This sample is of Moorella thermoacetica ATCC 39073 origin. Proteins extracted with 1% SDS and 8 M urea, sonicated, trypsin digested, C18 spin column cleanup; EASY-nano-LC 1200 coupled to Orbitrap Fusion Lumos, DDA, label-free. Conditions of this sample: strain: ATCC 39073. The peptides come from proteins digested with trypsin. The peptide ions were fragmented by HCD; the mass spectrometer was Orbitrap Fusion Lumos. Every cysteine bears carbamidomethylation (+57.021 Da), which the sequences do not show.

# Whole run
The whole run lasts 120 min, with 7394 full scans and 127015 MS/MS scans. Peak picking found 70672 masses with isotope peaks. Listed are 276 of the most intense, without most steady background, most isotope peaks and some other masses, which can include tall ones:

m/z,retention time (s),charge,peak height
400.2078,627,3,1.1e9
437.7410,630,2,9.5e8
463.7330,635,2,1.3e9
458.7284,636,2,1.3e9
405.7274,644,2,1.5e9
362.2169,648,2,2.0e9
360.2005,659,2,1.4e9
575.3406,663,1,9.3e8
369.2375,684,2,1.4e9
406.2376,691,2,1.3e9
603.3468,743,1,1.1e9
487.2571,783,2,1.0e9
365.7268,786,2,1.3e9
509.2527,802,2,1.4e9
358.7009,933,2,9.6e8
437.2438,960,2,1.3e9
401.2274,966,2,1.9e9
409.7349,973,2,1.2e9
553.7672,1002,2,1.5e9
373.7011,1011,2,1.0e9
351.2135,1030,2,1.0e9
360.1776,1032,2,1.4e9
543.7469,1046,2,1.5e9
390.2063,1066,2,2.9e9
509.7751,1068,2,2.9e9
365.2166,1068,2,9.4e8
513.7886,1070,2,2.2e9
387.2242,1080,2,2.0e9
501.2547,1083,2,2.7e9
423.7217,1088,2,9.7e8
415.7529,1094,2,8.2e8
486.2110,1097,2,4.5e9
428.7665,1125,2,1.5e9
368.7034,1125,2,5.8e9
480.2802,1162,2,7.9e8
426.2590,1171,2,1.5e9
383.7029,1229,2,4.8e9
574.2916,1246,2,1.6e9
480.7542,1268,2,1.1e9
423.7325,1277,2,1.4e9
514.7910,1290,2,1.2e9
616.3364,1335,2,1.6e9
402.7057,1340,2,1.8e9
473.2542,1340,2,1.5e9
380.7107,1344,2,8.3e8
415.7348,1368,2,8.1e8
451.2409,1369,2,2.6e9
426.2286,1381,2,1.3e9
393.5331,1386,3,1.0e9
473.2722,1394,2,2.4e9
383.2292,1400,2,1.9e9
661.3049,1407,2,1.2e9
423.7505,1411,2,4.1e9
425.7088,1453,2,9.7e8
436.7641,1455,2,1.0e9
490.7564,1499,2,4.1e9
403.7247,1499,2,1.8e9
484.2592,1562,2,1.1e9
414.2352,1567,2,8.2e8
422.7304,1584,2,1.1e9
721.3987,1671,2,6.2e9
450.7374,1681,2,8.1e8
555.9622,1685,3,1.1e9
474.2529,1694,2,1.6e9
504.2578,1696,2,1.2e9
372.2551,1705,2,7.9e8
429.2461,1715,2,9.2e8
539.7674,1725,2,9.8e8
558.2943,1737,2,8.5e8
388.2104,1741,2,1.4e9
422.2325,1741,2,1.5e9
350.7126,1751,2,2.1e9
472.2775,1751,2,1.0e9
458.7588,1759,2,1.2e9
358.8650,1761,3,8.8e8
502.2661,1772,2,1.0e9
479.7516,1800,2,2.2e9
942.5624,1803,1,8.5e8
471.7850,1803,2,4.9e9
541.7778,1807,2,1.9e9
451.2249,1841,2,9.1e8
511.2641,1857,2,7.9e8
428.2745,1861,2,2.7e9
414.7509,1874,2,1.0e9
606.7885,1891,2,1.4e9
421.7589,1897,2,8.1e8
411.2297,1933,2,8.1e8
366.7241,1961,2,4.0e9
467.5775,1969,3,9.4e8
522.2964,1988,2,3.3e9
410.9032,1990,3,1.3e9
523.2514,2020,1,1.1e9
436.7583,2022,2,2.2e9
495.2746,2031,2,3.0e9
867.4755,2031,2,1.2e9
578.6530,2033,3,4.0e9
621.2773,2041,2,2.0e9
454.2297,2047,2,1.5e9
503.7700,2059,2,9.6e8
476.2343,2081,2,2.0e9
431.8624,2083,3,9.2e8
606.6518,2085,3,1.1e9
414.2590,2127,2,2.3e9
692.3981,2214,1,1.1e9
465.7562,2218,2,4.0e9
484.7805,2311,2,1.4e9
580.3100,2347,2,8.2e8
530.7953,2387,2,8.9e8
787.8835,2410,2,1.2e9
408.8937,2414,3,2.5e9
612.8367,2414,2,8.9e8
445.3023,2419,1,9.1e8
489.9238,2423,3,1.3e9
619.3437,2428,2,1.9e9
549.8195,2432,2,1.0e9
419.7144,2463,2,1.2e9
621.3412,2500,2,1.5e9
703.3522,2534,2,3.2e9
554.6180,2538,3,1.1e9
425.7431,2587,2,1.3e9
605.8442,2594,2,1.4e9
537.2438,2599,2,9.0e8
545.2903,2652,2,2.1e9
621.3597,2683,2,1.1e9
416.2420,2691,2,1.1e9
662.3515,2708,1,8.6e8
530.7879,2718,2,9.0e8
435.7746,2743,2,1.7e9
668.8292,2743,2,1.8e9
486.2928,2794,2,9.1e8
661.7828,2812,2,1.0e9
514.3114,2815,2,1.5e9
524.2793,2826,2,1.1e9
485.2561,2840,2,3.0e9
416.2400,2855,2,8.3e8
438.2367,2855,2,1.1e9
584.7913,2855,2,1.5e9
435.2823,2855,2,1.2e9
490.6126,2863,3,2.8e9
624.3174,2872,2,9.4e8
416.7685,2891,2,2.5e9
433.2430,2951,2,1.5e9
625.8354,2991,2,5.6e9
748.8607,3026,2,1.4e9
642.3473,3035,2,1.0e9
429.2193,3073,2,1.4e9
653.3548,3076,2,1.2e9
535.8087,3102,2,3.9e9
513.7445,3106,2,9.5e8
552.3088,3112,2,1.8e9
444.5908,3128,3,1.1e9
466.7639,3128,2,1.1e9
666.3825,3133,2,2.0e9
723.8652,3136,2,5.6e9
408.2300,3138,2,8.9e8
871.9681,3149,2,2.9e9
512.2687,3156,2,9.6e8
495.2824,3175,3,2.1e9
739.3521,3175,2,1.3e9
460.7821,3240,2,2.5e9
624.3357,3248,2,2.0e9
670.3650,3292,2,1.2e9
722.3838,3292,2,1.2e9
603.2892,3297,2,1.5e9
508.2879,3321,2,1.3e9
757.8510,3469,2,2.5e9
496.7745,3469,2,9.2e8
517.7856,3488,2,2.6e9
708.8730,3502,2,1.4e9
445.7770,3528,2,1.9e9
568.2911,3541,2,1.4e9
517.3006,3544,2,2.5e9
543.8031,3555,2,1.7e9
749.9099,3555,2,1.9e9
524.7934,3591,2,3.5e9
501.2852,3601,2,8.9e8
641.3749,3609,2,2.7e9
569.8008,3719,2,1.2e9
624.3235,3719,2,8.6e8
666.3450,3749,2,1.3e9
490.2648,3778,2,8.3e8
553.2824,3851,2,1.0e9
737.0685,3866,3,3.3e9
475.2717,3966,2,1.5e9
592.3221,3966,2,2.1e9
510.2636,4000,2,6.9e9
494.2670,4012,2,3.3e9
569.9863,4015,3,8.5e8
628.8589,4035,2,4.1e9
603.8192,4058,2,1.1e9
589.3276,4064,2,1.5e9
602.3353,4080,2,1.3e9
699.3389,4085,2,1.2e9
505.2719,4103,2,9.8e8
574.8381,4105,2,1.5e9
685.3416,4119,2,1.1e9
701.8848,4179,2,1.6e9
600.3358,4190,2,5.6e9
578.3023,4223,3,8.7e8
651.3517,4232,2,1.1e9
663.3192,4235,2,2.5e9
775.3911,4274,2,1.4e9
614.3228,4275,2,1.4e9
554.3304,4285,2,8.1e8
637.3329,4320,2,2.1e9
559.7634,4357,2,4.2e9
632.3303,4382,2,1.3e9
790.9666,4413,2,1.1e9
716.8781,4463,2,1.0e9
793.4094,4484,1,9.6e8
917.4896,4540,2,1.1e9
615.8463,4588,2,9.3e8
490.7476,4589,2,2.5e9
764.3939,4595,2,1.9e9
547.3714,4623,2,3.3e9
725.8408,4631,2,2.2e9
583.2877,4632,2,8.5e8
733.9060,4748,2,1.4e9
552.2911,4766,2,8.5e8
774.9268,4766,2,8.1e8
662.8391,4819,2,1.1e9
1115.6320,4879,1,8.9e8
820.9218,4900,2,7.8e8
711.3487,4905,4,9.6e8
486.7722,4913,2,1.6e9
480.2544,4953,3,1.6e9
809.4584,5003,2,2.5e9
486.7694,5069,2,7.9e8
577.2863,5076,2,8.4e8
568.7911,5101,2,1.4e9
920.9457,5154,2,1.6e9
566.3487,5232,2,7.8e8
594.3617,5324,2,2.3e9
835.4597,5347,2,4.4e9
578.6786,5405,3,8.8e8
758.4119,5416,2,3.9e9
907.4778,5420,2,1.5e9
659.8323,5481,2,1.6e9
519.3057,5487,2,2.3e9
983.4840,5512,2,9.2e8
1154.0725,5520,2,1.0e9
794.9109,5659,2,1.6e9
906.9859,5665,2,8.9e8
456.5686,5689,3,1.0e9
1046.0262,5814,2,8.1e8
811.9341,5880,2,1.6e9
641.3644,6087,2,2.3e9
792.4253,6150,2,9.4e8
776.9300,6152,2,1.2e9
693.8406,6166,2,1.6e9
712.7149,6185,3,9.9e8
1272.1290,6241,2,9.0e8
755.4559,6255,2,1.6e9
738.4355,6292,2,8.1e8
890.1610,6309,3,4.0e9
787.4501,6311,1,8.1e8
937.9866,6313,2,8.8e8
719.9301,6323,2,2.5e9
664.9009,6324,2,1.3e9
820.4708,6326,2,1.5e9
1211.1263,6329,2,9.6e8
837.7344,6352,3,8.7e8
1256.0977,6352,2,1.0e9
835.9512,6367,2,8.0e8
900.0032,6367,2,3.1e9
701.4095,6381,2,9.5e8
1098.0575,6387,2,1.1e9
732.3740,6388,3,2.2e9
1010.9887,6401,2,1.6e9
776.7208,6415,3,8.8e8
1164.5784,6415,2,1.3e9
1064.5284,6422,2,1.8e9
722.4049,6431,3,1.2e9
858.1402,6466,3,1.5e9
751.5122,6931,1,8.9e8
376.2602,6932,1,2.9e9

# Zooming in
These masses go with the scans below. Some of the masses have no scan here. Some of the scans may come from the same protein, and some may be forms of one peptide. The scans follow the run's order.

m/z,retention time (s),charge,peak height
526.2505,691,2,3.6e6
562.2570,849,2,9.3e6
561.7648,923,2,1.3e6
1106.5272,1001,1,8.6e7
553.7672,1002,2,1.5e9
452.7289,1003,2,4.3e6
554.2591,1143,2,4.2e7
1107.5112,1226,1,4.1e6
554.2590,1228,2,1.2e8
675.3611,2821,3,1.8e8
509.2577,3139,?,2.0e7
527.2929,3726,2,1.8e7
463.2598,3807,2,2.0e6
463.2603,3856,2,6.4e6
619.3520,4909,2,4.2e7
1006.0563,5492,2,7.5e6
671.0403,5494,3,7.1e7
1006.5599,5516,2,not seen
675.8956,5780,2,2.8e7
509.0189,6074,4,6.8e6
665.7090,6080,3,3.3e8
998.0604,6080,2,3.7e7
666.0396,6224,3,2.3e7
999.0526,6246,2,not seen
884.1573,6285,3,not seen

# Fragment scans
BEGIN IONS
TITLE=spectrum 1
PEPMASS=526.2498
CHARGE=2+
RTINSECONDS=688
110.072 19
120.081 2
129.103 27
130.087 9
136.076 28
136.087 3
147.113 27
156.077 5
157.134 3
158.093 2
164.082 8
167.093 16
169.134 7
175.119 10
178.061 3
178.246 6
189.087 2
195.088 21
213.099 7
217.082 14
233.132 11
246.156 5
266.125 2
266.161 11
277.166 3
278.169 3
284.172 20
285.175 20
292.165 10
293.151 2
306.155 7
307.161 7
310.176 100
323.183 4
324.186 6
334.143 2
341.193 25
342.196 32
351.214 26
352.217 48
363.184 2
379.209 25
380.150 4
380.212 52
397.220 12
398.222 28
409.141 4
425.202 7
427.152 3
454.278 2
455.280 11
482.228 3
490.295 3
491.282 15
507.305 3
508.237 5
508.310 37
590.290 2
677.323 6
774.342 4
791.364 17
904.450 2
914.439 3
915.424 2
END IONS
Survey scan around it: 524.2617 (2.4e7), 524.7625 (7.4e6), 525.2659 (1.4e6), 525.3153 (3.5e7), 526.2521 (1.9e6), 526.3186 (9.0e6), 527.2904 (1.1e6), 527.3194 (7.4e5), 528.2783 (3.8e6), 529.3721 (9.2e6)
Top candidate: M(+15.99)INSTNAER (0.80)
Source protein: 5-methyltetrahydrofolate:corrinoid/iron-sulfur protein co-methyltransferase (acsE, Q46389), if the peptide is right
Annotation:
- y1-NH3, 158.093
- y1, 175.119
- a2, 233.132
- y5, 590.290
- y6, 677.323
- y7-NH3, 774.342
- y7, 791.364
- y8, 904.450

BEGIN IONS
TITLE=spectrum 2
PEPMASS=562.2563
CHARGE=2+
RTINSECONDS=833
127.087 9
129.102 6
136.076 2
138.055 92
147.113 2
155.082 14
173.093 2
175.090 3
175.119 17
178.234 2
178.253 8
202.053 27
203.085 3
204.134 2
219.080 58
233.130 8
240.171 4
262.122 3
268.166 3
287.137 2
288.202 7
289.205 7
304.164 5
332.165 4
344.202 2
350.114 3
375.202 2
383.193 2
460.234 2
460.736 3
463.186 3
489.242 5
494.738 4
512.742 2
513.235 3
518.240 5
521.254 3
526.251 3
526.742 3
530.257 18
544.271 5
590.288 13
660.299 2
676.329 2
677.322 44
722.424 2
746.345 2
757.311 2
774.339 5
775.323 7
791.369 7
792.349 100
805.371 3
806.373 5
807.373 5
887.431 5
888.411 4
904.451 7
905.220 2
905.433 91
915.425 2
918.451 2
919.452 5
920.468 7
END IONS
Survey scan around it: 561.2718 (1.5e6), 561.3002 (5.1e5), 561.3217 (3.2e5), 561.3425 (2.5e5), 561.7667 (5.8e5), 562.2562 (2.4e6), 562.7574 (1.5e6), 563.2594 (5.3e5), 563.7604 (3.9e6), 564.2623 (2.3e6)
Top candidate: AM(+15.99)IN(+0.98)STNAER (0.99)
Source protein: 5-methyltetrahydrofolate:corrinoid/iron-sulfur protein co-methyltransferase (acsE, Q46389)
Annotation:
- b2-CH4SO, 155.082
- y1, 175.119
- b2, 219.080
- b3-CH4SO, 268.166
- y2-NH3, 287.137
- y2, 304.164
- b3, 332.165
- y3, 375.202
- b4-CH4SO, 383.193
- internal-M(+15.99)IN(+0.98)S, 463.186
- y4, 489.242
- y9-CH4SO^2, 494.738
- y9^2, 526.742
- parent-CH4SO^2, 530.257
- y5, 590.288
- y6-NH3, 660.299
- y6, 677.322
- y7-H2O, 774.339
- y7-NH3, 775.323
- y7, 792.349
- y8-NH3, 888.411
- y8, 905.433

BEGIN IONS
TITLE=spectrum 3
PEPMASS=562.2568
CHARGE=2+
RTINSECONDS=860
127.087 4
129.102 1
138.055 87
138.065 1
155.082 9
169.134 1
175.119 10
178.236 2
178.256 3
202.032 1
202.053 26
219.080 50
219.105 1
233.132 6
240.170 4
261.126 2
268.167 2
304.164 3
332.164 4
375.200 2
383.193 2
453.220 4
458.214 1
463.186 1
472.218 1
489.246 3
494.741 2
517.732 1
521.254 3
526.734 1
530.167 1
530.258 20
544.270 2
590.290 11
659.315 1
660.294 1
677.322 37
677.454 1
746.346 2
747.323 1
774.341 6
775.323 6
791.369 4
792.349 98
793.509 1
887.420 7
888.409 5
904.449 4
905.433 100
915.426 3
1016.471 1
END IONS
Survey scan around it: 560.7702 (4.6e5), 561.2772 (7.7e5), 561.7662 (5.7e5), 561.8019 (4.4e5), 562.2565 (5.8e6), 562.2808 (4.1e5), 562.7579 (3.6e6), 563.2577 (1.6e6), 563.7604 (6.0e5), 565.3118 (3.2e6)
Same precursor as scan 2 and at about the same time. Shared peaks include scan 2's y2, y3, y4, y5, y6, y7, y8 and y9^2.
Top candidate: AM(+15.99)IN(+0.98)STNAER (0.99)
Source protein: 5-methyltetrahydrofolate:corrinoid/iron-sulfur protein co-methyltransferase (acsE, Q46389)
Annotation:
- b2-CH4SO, 155.082
- y1, 175.119
- b2, 219.080
- internal-M(+15.99)I-CO, 233.132
- internal-M(+15.99)I, 261.126
- b3-CH4SO, 268.167
- y2, 304.164
- b3, 332.164
- y3, 375.200
- b4-CH4SO, 383.193
- y8^2, 453.220
- internal-M(+15.99)IN(+0.98)S, 463.186
- y4-NH3, 472.218
- y4, 489.246
- y9-CH4SO^2, 494.741
- y9-H2O^2, 517.732
- y9^2, 526.734
- parent-CH4SO^2, 530.258
- y5, 590.290
- y6-H2O, 659.315
- y6-NH3, 660.294
- y6, 677.322
- y7-H2O, 774.341
- y7-NH3, 775.323
- y7, 792.349
- y8-H2O, 887.420
- y8-NH3, 888.409
- y8, 905.433

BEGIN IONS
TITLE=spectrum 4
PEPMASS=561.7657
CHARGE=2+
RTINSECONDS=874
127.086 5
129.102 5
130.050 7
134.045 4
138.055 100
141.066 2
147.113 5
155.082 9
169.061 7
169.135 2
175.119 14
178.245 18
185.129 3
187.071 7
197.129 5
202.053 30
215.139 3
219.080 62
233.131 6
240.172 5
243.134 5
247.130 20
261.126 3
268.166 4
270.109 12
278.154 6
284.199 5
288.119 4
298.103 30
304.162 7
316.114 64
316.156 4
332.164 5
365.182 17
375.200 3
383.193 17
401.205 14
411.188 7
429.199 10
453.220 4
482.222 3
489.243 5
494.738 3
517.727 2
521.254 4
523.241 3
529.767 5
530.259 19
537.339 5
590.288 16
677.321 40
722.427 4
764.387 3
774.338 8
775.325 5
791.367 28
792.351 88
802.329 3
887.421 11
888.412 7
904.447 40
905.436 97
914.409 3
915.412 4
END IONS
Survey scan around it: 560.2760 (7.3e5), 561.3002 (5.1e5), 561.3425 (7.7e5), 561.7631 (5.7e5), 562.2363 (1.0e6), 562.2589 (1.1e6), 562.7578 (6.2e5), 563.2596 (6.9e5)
Compared with scan 2, the neutral mass is about 0.98 Da lighter. Recurring here: that scan's b2, b3, y1, y2, y3, y4, y5 and y6. Moved by the same mass: scan 2's y7 to 791.367, y8 to 904.447.
Top candidate: AM(+15.99)INSTNAER (0.99)
Source protein: 5-methyltetrahydrofolate:corrinoid/iron-sulfur protein co-methyltransferase (acsE, Q46389)
Annotation:
- b2-CH4SO, 155.082
- y1, 175.119
- b2, 219.080
- b3-CH4SO, 268.166
- y2, 304.162
- b3, 332.164
- y3, 375.200
- y4, 489.243
- y9-NH3^2, 517.727
- parent-CH4SO^2, 529.767
- y5, 590.288
- y6, 677.321
- y7-NH3, 774.338
- y7, 791.367
- y8-NH3, 887.421
- y8, 904.447

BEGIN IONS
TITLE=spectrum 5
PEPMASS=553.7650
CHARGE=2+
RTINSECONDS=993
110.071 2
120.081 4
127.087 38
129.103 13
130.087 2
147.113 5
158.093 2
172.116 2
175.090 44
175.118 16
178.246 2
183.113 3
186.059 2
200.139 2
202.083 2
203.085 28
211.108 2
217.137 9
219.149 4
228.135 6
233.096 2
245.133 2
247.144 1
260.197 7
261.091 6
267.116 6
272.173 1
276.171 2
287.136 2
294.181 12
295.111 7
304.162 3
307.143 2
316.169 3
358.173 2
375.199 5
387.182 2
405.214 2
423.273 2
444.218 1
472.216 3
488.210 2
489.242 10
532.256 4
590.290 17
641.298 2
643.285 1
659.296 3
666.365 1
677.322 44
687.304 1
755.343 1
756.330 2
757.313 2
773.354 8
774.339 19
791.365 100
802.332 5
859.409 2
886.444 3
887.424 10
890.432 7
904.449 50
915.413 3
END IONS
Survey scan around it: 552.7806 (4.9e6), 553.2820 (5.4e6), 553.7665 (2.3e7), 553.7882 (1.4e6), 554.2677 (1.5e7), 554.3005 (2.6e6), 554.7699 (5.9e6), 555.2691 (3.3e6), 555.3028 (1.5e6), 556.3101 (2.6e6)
Compared with scan 4, this peptide measures about 16.00 Da lighter. The peaks in common include scan 4's y1, y2, y3, y4, y5, y6, y7 and y8. Moved by the same mass: scan 4's b2 to 203.085, b3 to 316.169.
Top candidate: AMINSTNAER (0.99)
Source protein: 5-methyltetrahydrofolate:corrinoid/iron-sulfur protein co-methyltransferase (acsE, Q46389)
Annotation:
- y1-NH3, 158.093
- a2, 175.090
- y1, 175.118
- internal-IN-CO, 200.139
- internal-NS, 202.083
- b2, 203.085
- internal-MI-CO, 217.137
- internal-IN, 228.135
- internal-MI, 245.133
- y2-NH3, 287.136
- y2, 304.162
- b3, 316.169
- y3-NH3, 358.173
- y3, 375.199
- y7-H2O^2, 387.182
- y8-NH3^2, 444.218
- y4-NH3, 472.216
- y4, 489.242
- y5, 590.290
- y6, 677.322
- y7-H2O, 773.354
- y7-NH3, 774.339
- y7, 791.365
- y8-H2O, 886.444
- y8-NH3, 887.424
- y8, 904.449

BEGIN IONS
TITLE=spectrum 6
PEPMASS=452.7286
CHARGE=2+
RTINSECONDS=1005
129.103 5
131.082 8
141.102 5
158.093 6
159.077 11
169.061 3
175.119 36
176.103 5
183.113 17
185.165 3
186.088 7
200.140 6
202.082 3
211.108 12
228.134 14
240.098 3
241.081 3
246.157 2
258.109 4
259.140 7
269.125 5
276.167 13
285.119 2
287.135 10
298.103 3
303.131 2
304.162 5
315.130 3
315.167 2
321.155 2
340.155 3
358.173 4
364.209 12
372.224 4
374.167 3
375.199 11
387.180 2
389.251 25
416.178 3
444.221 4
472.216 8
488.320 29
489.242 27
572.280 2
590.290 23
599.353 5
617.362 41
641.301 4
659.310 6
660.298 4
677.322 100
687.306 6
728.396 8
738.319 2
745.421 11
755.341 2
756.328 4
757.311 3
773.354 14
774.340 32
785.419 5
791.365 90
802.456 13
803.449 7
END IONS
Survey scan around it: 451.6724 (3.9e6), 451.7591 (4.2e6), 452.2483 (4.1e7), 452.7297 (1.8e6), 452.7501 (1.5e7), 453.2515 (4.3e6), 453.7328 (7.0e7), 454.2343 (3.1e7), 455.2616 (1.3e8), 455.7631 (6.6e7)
Relative to scan 5, this peptide measures about 202.07 Da lighter. The two peak together, so the shorter may have broken off the longer in the ion source. The peaks in common include that scan's y1, y2, y3, y4, y5, y6 and y7.
Top candidate: INSTNAER (0.99)
Source protein: 5-methyltetrahydrofolate:corrinoid/iron-sulfur protein co-methyltransferase (acsE, Q46389)
Annotation:
- y1-NH3, 158.093
- y1, 175.119
- internal-NA, 186.088
- a2, 200.140
- internal-NS, 202.082
- b2-NH3, 211.108
- b2, 228.134
- internal-NST-H2O, 285.119
- y2-NH3, 287.135
- internal-NST, 303.131
- y2, 304.162
- internal-NAE, 315.130
- b3, 315.167
- y3-NH3, 358.173
- internal-STNA, 374.167
- y3, 375.199
- y7-H2O^2, 387.180
- internal-TNAE, 416.178
- y4-NH3, 472.216
- y4, 489.242
- y5-H2O, 572.280
- y5, 590.290
- y6-H2O, 659.310
- y6-NH3, 660.298
- y6, 677.322
- y7-H2O, 773.354
- y7-NH3, 774.340
- y7, 791.365

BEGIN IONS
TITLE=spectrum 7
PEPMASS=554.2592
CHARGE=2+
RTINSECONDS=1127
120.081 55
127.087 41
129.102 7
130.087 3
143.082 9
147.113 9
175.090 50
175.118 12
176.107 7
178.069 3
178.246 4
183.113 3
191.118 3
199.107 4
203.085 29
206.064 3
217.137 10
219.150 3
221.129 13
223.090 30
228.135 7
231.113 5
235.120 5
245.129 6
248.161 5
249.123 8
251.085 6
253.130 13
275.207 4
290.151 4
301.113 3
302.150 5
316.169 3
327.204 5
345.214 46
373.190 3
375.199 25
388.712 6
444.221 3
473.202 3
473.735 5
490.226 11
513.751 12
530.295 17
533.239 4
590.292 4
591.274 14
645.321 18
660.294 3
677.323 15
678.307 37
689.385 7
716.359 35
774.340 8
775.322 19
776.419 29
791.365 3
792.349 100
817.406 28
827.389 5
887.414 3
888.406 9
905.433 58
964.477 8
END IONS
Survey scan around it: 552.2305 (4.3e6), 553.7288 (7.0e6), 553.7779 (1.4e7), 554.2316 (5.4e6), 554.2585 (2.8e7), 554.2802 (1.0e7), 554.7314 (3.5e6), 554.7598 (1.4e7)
Compared with scan 5, this peptide measures about 0.99 Da heavier. Shared peaks include scan 5's b2, b3, y1 and y3. Shifted by that mass: that scan's y4 to 490.226, y5 to 591.274, y6 to 678.307, y7 to 792.349, y8 to 905.433.
Top candidate: AMINSTN(+0.98)AER (0.99)
Source protein: 5-methyltetrahydrofolate:corrinoid/iron-sulfur protein co-methyltransferase (acsE, Q46389)
Annotation:
- a2, 175.090
- y1, 175.118
- b2, 203.085
- internal-IN, 228.135
- b3, 316.169
- y3, 375.199
- y4-NH3, 473.202
- y4, 490.226
- y5, 591.274
- y6-H2O, 660.294
- y6, 678.307
- y7-H2O, 774.340
- y7-NH3, 775.322
- y7, 792.349
- y8-H2O, 887.414
- y8-NH3, 888.406
- y8, 905.433

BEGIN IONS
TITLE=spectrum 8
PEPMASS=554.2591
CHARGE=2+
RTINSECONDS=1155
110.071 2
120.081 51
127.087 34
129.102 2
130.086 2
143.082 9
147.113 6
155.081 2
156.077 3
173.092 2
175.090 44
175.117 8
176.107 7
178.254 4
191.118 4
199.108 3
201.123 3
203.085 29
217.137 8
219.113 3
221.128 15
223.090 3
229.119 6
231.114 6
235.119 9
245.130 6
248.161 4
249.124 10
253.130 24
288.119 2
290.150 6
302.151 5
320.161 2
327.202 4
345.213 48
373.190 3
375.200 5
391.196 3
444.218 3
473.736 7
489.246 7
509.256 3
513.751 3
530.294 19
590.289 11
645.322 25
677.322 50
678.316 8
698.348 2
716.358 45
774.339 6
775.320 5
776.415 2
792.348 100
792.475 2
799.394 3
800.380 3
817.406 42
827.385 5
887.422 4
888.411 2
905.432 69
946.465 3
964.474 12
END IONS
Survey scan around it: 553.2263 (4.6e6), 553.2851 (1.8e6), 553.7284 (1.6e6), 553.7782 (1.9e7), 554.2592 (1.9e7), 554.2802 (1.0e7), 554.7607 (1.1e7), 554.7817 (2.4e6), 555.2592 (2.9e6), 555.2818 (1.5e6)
The same precursor as scan 7 and at about the same time. A modification may sit on another residue here, which would move the fragments between the two sites. Shared peaks include scan 7's b2, y1, y3, y7 and y8.
Top candidate: AMIN(+0.98)STNAER (0.99)
Source protein: 5-methyltetrahydrofolate:corrinoid/iron-sulfur protein co-methyltransferase (acsE, Q46389)
Annotation:
- a2, 175.090
- y1, 175.117
- internal-IN(+0.98)-CO, 201.123
- b2, 203.085
- internal-MI-CO, 217.137
- internal-IN(+0.98), 229.119
- internal-MI, 245.130
- y3, 375.200
- y8-H2O^2, 444.218
- y4, 489.246
- y5, 590.289
- y6, 677.322
- y7-H2O, 774.339
- y7-NH3, 775.320
- y7, 792.348
- y8-H2O, 887.422
- y8-NH3, 888.411
- y8, 905.432

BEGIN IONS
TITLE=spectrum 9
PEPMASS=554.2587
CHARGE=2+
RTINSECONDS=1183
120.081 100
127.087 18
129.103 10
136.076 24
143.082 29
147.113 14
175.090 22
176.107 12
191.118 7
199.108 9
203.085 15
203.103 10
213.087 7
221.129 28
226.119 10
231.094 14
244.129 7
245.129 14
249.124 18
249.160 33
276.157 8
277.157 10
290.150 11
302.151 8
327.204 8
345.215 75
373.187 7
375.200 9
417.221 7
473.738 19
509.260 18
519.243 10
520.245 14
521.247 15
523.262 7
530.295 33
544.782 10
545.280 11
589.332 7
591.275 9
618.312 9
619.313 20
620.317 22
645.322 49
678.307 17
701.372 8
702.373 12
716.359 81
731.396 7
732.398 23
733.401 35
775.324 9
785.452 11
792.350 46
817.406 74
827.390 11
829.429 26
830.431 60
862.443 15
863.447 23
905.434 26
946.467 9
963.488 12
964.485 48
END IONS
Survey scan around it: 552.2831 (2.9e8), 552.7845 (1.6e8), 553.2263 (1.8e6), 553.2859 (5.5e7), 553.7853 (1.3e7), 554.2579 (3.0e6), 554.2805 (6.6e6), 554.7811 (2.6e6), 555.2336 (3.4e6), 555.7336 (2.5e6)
Same precursor as scan 8 and at about the same time. A modification may sit on another residue here, which would move the fragments between the two sites. Recurring here: scan 8's b2, y3, y7 and y8.
Top candidate: AMINSTN(+0.98)AER (0.85)
Source protein: 5-methyltetrahydrofolate:corrinoid/iron-sulfur protein co-methyltransferase (acsE, Q46389)
Annotation:
- a2, 175.090
- b2, 203.085
- y3, 375.200
- y5, 591.275
- y6, 678.307
- y7-NH3, 775.324
- y7, 792.350
- y8, 905.434

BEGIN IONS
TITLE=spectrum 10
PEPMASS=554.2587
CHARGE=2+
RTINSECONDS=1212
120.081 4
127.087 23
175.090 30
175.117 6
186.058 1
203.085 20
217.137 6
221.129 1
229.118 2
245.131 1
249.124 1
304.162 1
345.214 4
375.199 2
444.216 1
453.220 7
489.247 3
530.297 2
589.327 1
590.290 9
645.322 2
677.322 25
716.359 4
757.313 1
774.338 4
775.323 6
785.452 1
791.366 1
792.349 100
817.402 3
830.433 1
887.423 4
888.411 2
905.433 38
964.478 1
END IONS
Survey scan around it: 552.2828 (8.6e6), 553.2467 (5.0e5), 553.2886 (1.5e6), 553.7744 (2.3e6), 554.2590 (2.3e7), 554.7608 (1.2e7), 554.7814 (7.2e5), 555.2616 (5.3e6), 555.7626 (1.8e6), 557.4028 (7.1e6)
Same precursor as scan 9 and at about the same time. A modification may sit on another residue here, which would move the fragments between the two sites. Recurring here: that scan's b2, y3, y7 and y8.
Top candidate: AMIN(+0.98)STNAER (0.99)
Source protein: 5-methyltetrahydrofolate:corrinoid/iron-sulfur protein co-methyltransferase (acsE, Q46389)
Annotation:
- a2, 175.090
- y1, 175.117
- b2, 203.085
- internal-MI-CO, 217.137
- internal-IN(+0.98), 229.118
- internal-MI, 245.131
- y2, 304.162
- y3, 375.199
- y8-H2O^2, 444.216
- y8^2, 453.220
- y4, 489.247
- y5, 590.290
- y6, 677.322
- y7-H2O, 774.338
- y7-NH3, 775.323
- y7, 792.349
- y8-H2O, 887.423
- y8-NH3, 888.411
- y8, 905.433

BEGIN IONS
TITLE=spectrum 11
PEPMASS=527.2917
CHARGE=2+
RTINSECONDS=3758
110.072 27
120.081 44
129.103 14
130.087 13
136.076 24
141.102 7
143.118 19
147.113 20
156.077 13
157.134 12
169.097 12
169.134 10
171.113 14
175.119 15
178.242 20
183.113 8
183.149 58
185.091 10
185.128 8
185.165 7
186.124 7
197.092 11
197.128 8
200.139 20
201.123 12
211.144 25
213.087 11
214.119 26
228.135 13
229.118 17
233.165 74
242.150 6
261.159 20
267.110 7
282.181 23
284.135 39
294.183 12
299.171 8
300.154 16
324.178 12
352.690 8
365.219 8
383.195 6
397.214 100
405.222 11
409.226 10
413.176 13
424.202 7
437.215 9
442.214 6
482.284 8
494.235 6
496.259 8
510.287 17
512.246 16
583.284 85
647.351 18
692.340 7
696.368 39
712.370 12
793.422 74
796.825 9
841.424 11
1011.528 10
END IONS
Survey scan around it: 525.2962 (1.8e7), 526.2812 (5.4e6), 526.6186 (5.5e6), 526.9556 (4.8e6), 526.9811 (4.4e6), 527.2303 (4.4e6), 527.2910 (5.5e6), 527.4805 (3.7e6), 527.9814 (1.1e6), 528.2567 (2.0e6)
Top candidate: LFPLAVEHGA (0.99)
Source protein: 5-methyltetrahydrofolate:corrinoid/iron-sulfur protein co-methyltransferase (acsE, Q46389)
Annotation:
- Imm-H, 110.072
- Imm-F, 120.081
- internal-AV-CO, 143.118
- internal-LA-CO, 157.134
- internal-AV, 171.113
- internal-PL-CO, 183.149
- internal-LA, 185.128
- internal-VE-CO, 201.123
- internal-PL, 211.144
- internal-VE, 229.118
- a2, 233.165
- b2, 261.159
- internal-EH, 267.110
- internal-PLA, 282.181
- y3, 284.135
- internal-AVE, 300.154
- y8^2, 397.214
- y4, 413.176
- internal-AVEH, 437.215
- y5-H2O, 494.235
- y5, 512.246
- y6, 583.284
- internal-PLAVEH, 647.351
- y7, 696.368
- y8, 793.422

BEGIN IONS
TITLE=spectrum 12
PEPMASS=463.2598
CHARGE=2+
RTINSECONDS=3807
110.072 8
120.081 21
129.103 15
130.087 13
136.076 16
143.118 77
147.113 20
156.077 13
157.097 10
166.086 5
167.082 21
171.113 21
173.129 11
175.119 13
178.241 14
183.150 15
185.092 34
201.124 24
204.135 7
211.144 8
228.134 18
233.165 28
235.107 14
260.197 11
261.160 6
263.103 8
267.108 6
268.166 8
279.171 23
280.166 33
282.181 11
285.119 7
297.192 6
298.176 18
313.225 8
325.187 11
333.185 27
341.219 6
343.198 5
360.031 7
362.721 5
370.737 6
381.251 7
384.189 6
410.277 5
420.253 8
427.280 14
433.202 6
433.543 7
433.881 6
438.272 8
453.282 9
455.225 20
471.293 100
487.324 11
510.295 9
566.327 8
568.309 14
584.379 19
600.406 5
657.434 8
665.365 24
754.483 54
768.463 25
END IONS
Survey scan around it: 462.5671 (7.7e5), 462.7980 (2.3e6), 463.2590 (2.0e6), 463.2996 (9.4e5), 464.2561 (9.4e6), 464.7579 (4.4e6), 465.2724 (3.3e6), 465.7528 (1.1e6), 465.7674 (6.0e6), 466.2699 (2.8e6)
Against scan 11, the neutral mass is about 128.06 Da lighter. Shared peaks include that scan's b2. Shifted by that mass: scan 11's y3 to 156.077 (y1 here), y4 to 285.119 (y2 here), y5 to 384.189 (y3 here), y6 to 455.225 (y4 here), y7 to 568.309 (y5 here).
Top candidate: LFPLAVEH (0.99)
Source protein: 5-methyltetrahydrofolate:corrinoid/iron-sulfur protein co-methyltransferase (acsE, Q46389)
Annotation:
- Imm-H, 110.072
- Imm-F, 120.081
- y1, 156.077
- a2, 233.165
- b2, 261.160
- y2-H2O, 267.108
- internal-PLA, 282.181
- y2, 285.119
- y6^2, 333.185
- internal-PLAV, 381.251
- y3, 384.189
- b4-H2O, 453.282
- y4, 455.225
- b4, 471.293
- internal-PLAVE, 510.295
- y5, 568.309
- y6, 665.365

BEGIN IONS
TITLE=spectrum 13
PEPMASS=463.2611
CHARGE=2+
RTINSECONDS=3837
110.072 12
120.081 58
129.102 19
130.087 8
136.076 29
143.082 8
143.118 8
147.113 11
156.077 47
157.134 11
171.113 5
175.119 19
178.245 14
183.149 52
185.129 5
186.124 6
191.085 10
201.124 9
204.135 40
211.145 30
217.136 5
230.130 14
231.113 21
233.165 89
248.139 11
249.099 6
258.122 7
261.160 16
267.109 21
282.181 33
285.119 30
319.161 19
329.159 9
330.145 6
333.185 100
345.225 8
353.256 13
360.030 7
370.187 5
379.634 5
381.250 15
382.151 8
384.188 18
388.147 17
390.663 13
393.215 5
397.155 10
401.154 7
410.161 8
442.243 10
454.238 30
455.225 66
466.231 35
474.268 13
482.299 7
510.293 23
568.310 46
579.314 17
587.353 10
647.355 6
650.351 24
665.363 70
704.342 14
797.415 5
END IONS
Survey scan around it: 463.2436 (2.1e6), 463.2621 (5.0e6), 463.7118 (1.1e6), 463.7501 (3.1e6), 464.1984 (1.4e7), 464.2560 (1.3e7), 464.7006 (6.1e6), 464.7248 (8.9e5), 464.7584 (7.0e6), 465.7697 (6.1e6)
The same precursor as scan 12. Recurring here: scan 12's b2, y1, y2, y3, y4, y5, y6 and y6^2.
Top candidate: LFPLAVEH (0.99)
Source protein: 5-methyltetrahydrofolate:corrinoid/iron-sulfur protein co-methyltransferase (acsE, Q46389)
Annotation:
- Imm-H, 110.072
- Imm-F, 120.081
- internal-AV-CO, 143.118
- y1, 156.077
- internal-LA-CO, 157.134
- internal-AV, 171.113
- internal-PL-CO, 183.149
- internal-LA, 185.129
- internal-PL, 211.145
- a2, 233.165
- b2, 261.160
- y2-H2O, 267.109
- internal-PLA, 282.181
- y2, 285.119
- y6^2, 333.185
- internal-PLAV, 381.250
- y3, 384.188
- y4, 455.225
- internal-PLAVE, 510.293
- y5, 568.310
- y6-H2O, 647.355
- y6, 665.363

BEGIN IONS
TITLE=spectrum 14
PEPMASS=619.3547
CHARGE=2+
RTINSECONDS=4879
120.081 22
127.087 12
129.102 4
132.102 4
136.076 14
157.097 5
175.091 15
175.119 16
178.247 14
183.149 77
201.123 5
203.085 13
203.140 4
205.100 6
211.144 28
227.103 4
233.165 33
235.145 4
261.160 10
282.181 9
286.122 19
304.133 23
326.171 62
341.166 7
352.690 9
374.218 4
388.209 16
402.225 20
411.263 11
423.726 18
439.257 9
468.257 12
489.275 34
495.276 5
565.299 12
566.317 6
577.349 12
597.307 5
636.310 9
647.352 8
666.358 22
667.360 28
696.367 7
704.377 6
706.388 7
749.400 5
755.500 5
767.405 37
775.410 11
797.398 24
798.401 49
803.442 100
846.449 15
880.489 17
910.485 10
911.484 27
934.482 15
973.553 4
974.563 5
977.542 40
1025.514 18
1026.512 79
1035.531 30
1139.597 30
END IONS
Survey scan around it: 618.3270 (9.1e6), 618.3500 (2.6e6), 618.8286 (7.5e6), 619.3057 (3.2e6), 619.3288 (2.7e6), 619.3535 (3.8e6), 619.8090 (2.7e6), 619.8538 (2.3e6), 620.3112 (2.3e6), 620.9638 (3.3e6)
Against scan 11, the neutral mass is about 184.13 Da heavier. Recurring here: scan 11's b2. Shifted by that mass: that scan's y3 to 468.257 (y5 here), y5 to 696.367 (y7 here), y6 to 767.405 (y8 here), y7 to 880.489 (y9 here), y8 to 977.542 (y10 here).
Top candidate: LFPLAVEHGAAL (0.99)
Source protein: 5-methyltetrahydrofolate:corrinoid/iron-sulfur protein co-methyltransferase (acsE, Q46389)
Annotation:
- Imm-F, 120.081
- y1, 132.102
- y2, 203.140
- a2, 233.165
- b2, 261.160
- y5, 468.257
- y10^2, 489.275
- y7, 696.367
- y8-H2O, 749.400
- y8, 767.405
- y9, 880.489
- y10, 977.542

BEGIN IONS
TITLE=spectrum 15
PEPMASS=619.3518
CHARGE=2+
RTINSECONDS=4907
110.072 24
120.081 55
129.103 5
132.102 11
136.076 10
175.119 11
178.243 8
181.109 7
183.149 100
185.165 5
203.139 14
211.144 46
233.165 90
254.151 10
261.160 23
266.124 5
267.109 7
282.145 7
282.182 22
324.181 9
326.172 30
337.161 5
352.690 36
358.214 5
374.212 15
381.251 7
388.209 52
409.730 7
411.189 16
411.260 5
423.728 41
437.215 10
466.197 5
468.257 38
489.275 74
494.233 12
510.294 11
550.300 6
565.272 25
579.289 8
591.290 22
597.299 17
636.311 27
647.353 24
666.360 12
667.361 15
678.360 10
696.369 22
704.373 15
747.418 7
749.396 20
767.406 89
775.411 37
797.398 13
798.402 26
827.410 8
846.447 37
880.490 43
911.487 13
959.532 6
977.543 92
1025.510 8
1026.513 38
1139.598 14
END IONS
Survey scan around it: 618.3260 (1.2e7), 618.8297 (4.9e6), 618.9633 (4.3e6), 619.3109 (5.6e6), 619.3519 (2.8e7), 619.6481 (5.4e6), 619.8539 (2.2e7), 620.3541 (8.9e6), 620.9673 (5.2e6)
Same precursor as scan 14 and at about the same time. Shared peaks include that scan's y1, y2, y5, y7, y8, y9, y10 and y10^2.
Top candidate: LFPLAVEHGAAL (0.99)
Source protein: 5-methyltetrahydrofolate:corrinoid/iron-sulfur protein co-methyltransferase (acsE, Q46389)
Annotation:
- Imm-H, 110.072
- Imm-F, 120.081
- y1, 132.102
- internal-PL-CO, 183.149
- y2, 203.139
- internal-PL, 211.144
- a2, 233.165
- b2, 261.160
- internal-HGA, 266.124
- internal-EH, 267.109
- internal-PLA, 282.182
- internal-HGAA, 337.161
- b3, 358.214
- internal-PLAV, 381.251
- internal-AVEH, 437.215
- y5, 468.257
- y10^2, 489.275
- internal-PLAVE, 510.294
- y6-H2O, 579.289
- y6, 597.299
- internal-PLAVEH, 647.353
- y7-H2O, 678.360
- y7, 696.369
- y8-H2O, 749.396
- y8, 767.406
- y9, 880.490
- y10-H2O, 959.532
- y10, 977.543

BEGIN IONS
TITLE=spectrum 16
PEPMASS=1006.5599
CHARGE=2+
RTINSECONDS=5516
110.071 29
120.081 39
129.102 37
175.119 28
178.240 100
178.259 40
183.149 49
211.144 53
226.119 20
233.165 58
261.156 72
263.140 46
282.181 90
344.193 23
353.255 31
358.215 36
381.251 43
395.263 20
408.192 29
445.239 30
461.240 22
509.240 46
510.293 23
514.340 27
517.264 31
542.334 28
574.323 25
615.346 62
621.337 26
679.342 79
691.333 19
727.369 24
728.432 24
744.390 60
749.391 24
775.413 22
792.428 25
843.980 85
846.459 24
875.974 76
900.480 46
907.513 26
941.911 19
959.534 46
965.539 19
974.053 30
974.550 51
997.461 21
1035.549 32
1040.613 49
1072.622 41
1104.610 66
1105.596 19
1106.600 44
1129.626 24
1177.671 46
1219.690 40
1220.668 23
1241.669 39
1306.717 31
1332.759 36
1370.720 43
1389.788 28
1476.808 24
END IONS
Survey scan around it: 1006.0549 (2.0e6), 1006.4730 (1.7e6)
Top candidate: LFPLAVEHGAALIGLTM(+15.99)NK isolated at M+1 (0.99)
Source protein: 5-methyltetrahydrofolate:corrinoid/iron-sulfur protein co-methyltransferase (acsE, Q46389)
Annotation:
- Imm-H, 110.071
- Imm-F, 120.081
- y1-H2O, 129.102
- a2, 233.165
- b2, 261.156
- internal-PLA, 282.181
- y3-CH4SO, 344.193
- b3, 358.215
- internal-PLAV, 381.251
- y3, 408.192
- y4-CH4SO, 445.239
- y4, 509.240
- internal-PLAVE, 510.293
- a5, 514.340
- b5, 542.334
- y6-CH4SO, 615.346
- y12^2, 621.337
- y6, 679.342
- y7-CH4SO, 728.432
- y7-NH3, 775.413
- y7, 792.428
- b17^2, 875.974
- b8, 907.513
- y9-NH3, 959.534
- parent-CH4SO^2, 974.053
- parent-CH4SO^2 M+1, 974.550
- b10, 1035.549
- y11-CH4SO, 1040.613
- y11, 1104.610
- b11, 1106.600
- y12-CH4SO, 1177.671
- b12, 1219.690
- y12, 1241.669
- y13-CH4SO, 1306.717
- b13, 1332.759
- y13, 1370.720
- b14, 1389.788

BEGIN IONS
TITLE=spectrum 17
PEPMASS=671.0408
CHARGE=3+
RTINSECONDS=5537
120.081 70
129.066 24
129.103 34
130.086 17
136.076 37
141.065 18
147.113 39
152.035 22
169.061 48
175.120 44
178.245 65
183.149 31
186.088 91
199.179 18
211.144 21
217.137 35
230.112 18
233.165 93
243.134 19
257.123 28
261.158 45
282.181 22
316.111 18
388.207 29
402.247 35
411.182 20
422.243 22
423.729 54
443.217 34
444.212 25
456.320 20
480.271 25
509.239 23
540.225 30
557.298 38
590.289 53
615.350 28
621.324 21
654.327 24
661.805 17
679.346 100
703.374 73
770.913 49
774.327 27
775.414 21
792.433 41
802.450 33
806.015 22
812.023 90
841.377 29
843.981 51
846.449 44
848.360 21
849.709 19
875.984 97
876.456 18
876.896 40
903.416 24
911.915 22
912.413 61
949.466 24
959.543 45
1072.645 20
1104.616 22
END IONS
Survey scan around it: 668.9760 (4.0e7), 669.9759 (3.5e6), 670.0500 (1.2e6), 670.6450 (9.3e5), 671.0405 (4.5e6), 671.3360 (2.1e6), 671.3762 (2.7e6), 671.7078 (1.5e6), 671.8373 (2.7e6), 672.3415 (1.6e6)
Top candidate: LFPLAVEHGAALIGLTM(+15.99)NK (0.99)
Source protein: 5-methyltetrahydrofolate:corrinoid/iron-sulfur protein co-methyltransferase (acsE, Q46389)
Annotation:
- Imm-F, 120.081
- y1-H2O, 129.103
- y1-NH3, 130.086
- y1, 147.113
- a2, 233.165
- b2, 261.158
- internal-PLA, 282.181
- y7-NH3^2, 388.207
- y9-NH3^2, 480.271
- y4, 509.239
- y6-CH4SO, 615.350
- y6, 679.346
- y15^2, 770.913
- y7-NH3, 775.414
- y7, 792.433
- b17^2, 875.984
- y11, 1104.616

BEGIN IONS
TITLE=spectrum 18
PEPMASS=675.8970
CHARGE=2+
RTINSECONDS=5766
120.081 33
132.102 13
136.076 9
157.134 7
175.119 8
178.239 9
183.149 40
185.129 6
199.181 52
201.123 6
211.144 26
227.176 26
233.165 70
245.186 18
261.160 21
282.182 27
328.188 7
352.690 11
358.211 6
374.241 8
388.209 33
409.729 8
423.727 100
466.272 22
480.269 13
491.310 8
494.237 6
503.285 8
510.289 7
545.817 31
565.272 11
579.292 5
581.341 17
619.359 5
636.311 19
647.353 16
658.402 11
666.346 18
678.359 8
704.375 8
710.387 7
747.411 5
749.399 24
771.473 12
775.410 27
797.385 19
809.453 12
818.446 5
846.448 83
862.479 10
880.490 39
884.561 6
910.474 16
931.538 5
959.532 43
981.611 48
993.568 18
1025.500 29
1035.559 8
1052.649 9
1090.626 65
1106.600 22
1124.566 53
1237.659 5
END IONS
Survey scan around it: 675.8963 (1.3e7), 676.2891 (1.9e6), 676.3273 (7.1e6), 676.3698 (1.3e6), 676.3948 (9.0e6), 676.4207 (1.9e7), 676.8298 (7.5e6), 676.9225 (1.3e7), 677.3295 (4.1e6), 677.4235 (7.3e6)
Relative to scan 14, the neutral mass is about 113.08 Da heavier. The peaks in common include that scan's b2 and y1. Moved by the same mass: that scan's y5 to 581.341 (y6 here), y7 to 809.453 (y8 here), y8 to 880.490 (y9 here), y9 to 993.568 (y10 here), y10 to 1090.626 (y11 here).
Top candidate: LFPLAVEHGAALI (0.99)
Source protein: 5-methyltetrahydrofolate:corrinoid/iron-sulfur protein co-methyltransferase (acsE, Q46389)
Annotation:
- Imm-F, 120.081
- y1, 132.102
- y2-H2O, 227.176
- a2, 233.165
- y2, 245.186
- b2, 261.160
- internal-PLA, 282.182
- b3, 358.211
- internal-PLAVE, 510.289
- y11^2, 545.817
- y6, 581.341
- internal-PLAVEH, 647.353
- y7, 710.387
- y8, 809.453
- y9-H2O, 862.479
- y9, 880.490
- y10, 993.568
- b10, 1035.559
- y11, 1090.626
- b11, 1106.600

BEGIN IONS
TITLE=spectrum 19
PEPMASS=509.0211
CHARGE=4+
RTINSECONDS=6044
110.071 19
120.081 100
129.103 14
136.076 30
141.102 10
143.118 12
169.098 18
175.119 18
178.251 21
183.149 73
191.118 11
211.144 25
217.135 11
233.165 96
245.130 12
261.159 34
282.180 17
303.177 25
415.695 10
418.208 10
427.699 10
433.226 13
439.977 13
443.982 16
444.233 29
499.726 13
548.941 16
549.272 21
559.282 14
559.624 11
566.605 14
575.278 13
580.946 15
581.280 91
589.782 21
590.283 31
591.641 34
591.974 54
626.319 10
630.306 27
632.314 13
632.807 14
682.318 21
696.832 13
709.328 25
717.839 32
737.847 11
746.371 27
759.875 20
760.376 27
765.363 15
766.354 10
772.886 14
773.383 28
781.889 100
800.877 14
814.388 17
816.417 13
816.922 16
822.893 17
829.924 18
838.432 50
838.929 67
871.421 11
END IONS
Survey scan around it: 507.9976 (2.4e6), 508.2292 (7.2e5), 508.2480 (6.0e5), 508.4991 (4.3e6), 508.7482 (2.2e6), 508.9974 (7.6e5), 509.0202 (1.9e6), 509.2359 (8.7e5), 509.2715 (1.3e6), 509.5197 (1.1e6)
Top candidate: no reliable match

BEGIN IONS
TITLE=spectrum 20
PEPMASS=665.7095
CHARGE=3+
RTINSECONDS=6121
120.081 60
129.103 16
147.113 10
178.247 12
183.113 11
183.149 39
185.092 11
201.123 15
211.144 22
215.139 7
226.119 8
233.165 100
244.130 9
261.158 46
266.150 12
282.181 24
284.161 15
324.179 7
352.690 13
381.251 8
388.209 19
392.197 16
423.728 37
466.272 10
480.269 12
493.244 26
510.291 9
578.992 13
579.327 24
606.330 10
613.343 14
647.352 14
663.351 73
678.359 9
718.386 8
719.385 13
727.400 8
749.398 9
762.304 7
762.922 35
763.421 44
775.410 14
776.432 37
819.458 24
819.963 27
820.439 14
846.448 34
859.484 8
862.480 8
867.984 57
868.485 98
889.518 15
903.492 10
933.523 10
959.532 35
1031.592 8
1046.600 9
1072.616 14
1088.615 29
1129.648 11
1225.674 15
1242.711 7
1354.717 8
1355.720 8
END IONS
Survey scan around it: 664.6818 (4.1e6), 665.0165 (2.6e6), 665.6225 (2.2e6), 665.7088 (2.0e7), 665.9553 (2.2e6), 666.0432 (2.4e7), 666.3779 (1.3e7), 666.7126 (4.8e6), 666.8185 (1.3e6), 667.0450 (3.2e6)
Compared with scan 17, this peptide measures about 15.99 Da lighter. The peaks in common include that scan's b2 and y1. Moved by the same mass, divided by the ion's charge: scan 17's b17^2 to 867.984, y4 to 493.244, y6 to 663.351, y7 to 776.432, y11 to 1088.615.
Top candidate: LFPLAVEHGAALIGLTMNK (0.99)
Source protein: 5-methyltetrahydrofolate:corrinoid/iron-sulfur protein co-methyltransferase (acsE, Q46389)
Annotation:
- Imm-F, 120.081
- y1-H2O, 129.103
- y1, 147.113
- internal-PL-CO, 183.149
- internal-PL, 211.144
- internal-LT, 215.139
- a2, 233.165
- y2-NH3, 244.130
- b2, 261.158
- internal-PLA, 282.181
- internal-PLAV, 381.251
- y3, 392.197
- y4, 493.244
- internal-PLAVE, 510.291
- y17^3, 578.992
- y17^3 M+1, 579.327
- y5, 606.330
- y12^2, 613.343
- internal-PLAVEH, 647.352
- y6, 663.351
- y14-H2O^2, 718.386
- y14^2, 727.400
- y15^2, 762.922
- y15^2 M+1, 763.421
- y7, 776.432
- y16^2, 819.458
- y16^2 M+1, 819.963
- b17^2, 867.984
- b17^2 M+1, 868.485
- y8, 889.518
- y10, 1031.592
- y11, 1088.615
- y12, 1225.674
- y13, 1354.717
- y13 M+1, 1355.720

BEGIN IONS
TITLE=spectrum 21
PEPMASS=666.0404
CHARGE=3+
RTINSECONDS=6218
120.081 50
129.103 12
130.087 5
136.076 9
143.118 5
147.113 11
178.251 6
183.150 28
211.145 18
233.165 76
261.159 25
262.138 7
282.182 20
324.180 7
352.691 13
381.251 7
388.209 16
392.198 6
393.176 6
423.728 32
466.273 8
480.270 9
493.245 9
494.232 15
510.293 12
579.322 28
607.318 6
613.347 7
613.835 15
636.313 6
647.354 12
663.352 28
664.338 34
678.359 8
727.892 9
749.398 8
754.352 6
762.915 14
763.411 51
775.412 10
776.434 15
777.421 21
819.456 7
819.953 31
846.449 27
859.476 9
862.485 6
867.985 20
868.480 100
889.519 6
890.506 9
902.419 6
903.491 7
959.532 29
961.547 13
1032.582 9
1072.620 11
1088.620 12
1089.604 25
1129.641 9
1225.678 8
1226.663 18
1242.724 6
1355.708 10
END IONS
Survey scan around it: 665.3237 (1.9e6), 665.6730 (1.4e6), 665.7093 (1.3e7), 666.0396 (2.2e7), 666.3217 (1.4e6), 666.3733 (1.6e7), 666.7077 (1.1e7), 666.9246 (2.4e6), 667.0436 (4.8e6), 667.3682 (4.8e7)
Relative to scan 20, the neutral mass is about 0.99 Da heavier. The peaks in common include that scan's b2, b17^2 and y1. Shifted by that mass: scan 20's y4 to 494.232, y5 to 607.318, y6 to 664.338, y7 to 777.421, y8 to 890.506.
Top candidate: LFPLAVEHGAALIGLTMN(+0.98)K (0.98)
Source protein: 5-methyltetrahydrofolate:corrinoid/iron-sulfur protein co-methyltransferase (acsE, Q46389)
Annotation:
- Imm-F, 120.081
- y1-H2O, 129.103
- y1-NH3, 130.087
- y1, 147.113
- internal-PL-CO, 183.150
- internal-PL, 211.145
- a2, 233.165
- b2, 261.159
- y2, 262.138
- internal-PLA, 282.182
- internal-PLAV, 381.251
- y4, 494.232
- internal-PLAVE, 510.293
- y17^3, 579.322
- y5, 607.318
- y12^2, 613.835
- internal-PLAVEH, 647.354
- y6, 664.338
- y13^2, 678.359
- y14^2, 727.892
- y15^2, 763.411
- y7, 777.421
- y16^2, 819.953
- y17-H2O^2, 859.476
- b17^2, 867.985
- y17^2, 868.480
- y8, 890.506
- y9, 961.547
- y10, 1032.582
- y11, 1089.604
- y12, 1226.663
- y13, 1355.708

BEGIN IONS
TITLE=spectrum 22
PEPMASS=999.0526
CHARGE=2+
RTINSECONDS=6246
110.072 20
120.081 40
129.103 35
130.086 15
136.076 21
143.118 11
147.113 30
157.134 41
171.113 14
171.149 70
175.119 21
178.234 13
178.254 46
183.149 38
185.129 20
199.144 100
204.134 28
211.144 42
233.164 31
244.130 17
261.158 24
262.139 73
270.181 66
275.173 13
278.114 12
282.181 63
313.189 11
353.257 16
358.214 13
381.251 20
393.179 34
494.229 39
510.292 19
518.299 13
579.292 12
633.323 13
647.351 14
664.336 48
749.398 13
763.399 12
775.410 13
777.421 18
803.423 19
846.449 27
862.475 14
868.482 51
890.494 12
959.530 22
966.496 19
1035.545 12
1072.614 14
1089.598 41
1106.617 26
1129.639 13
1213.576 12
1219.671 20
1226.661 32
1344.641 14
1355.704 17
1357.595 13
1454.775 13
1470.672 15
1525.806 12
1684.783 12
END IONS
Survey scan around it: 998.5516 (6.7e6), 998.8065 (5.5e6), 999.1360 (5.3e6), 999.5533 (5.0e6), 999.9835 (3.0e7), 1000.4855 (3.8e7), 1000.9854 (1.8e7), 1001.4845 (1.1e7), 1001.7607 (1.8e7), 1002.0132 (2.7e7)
Top candidate: not identified

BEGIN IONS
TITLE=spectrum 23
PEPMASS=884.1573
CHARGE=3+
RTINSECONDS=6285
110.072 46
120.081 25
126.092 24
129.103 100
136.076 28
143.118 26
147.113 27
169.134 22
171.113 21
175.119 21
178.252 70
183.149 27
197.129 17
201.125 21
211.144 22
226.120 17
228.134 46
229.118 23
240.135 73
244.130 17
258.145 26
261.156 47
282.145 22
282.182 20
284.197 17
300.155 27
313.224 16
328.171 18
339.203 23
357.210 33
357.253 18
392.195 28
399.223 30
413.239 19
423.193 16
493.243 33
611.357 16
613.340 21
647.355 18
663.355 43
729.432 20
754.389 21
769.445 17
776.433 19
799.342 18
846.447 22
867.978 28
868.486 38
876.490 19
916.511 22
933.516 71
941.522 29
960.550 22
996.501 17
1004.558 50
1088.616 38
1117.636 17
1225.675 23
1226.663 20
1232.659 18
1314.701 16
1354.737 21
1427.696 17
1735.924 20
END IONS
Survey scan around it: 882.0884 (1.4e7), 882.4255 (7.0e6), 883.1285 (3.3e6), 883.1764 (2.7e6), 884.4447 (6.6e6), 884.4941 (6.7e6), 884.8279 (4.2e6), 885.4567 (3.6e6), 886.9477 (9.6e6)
Relative to scan 20, the neutral mass is about 655.34 Da heavier. Recurring here: that scan's y3, y4, y6, y7, y11, y12, y12^2 and y13. Moved by the same mass: scan 20's b2 to 916.511 (b7 here).
Top candidate: EKVEK(+42.01)LFPLAVEHGAALIGLTMNK (0.55) or EK(+42.01)VEKLFPLAVEHGAALIGLTMNK (0.25)
The fragments leave the site open.
Source protein: 5-methyltetrahydrofolate:corrinoid/iron-sulfur protein co-methyltransferase (acsE, Q46389)
Annotation for the first candidate:
- Imm-H, 110.072
- Imm-F, 120.081
- Imm-K(ac)-NH3, 126.092
- y1-H2O, 129.103
- Imm-K(ac), 143.118
- y1, 147.113
- b2-H2O, 240.135
- y2-NH3, 244.130
- b2, 258.145
- y2, 261.156
- internal-AVE-H2O, 282.145
- internal-PLA, 282.182
- internal-LAV, 284.197
- internal-AVE, 300.155
- b3-H2O, 339.203
- b3, 357.210
- y3, 392.195
- internal-VEK(+42.01), 399.223
- internal-EK(+42.01)L, 413.239
- y4, 493.243
- y12^2, 613.340
- internal-PLAVEH, 647.355
- y6, 663.355
- y15-NH3^2, 754.389
- b6, 769.445
- y7, 776.433
- y17^2, 867.978
- y17^2 M+1, 868.486
- b7, 916.511
- y18^2, 941.522
- y9, 960.550
- y11, 1088.616
- y12, 1225.675
- y13, 1354.737

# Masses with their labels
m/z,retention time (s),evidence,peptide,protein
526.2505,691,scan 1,M(+15.99)INSTNAER (uncertain),"acsE, if the peptide is right"
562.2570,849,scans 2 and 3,AM(+15.99)IN(+0.98)STNAER,acsE
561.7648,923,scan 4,AM(+15.99)INSTNAER,acsE
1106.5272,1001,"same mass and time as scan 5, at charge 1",AMINSTNAER,acsE
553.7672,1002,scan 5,AMINSTNAER,acsE
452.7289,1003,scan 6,INSTNAER,acsE
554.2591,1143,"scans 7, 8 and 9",AMIN(+0.98)STNAER,acsE
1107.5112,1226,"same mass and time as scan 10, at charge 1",AMIN(+0.98)STNAER,acsE
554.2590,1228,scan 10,AMIN(+0.98)STNAER,acsE
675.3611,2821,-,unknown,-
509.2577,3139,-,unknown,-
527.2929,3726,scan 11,LFPLAVEHGA,acsE
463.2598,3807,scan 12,LFPLAVEH,acsE
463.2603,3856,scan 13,LFPLAVEH,acsE
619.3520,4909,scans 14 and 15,LFPLAVEHGAAL,acsE
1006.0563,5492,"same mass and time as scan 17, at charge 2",LFPLAVEHGAALIGLTM(+15.99)NK,acsE
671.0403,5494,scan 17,LFPLAVEHGAALIGLTM(+15.99)NK,acsE
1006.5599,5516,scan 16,LFPLAVEHGAALIGLTM(+15.99)NK isolated at M+1,acsE
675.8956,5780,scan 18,LFPLAVEHGAALI,acsE
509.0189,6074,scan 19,unknown,-
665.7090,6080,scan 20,LFPLAVEHGAALIGLTMNK,acsE
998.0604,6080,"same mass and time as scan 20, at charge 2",LFPLAVEHGAALIGLTMNK,acsE
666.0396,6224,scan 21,LFPLAVEHGAALIGLTMN(+0.98)K,acsE
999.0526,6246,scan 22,unknown,-
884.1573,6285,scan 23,EKVEK(+42.01)LFPLAVEHGAALIGLTMNK (site uncertain),acsE

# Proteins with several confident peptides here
- Scans 2, 3, 4, 5, 6, 7, 8, 9, 10, 11, 12, 13, 14, 15, 16, 17, 18, 20, 21 and 23: 8 peptides of 5-methyltetrahydrofolate:corrinoid/iron-sulfur protein co-methyltransferase (acsE, Q46389). These scans cover residues 93-126 of its 262 residues. Scan 1 may belong here too.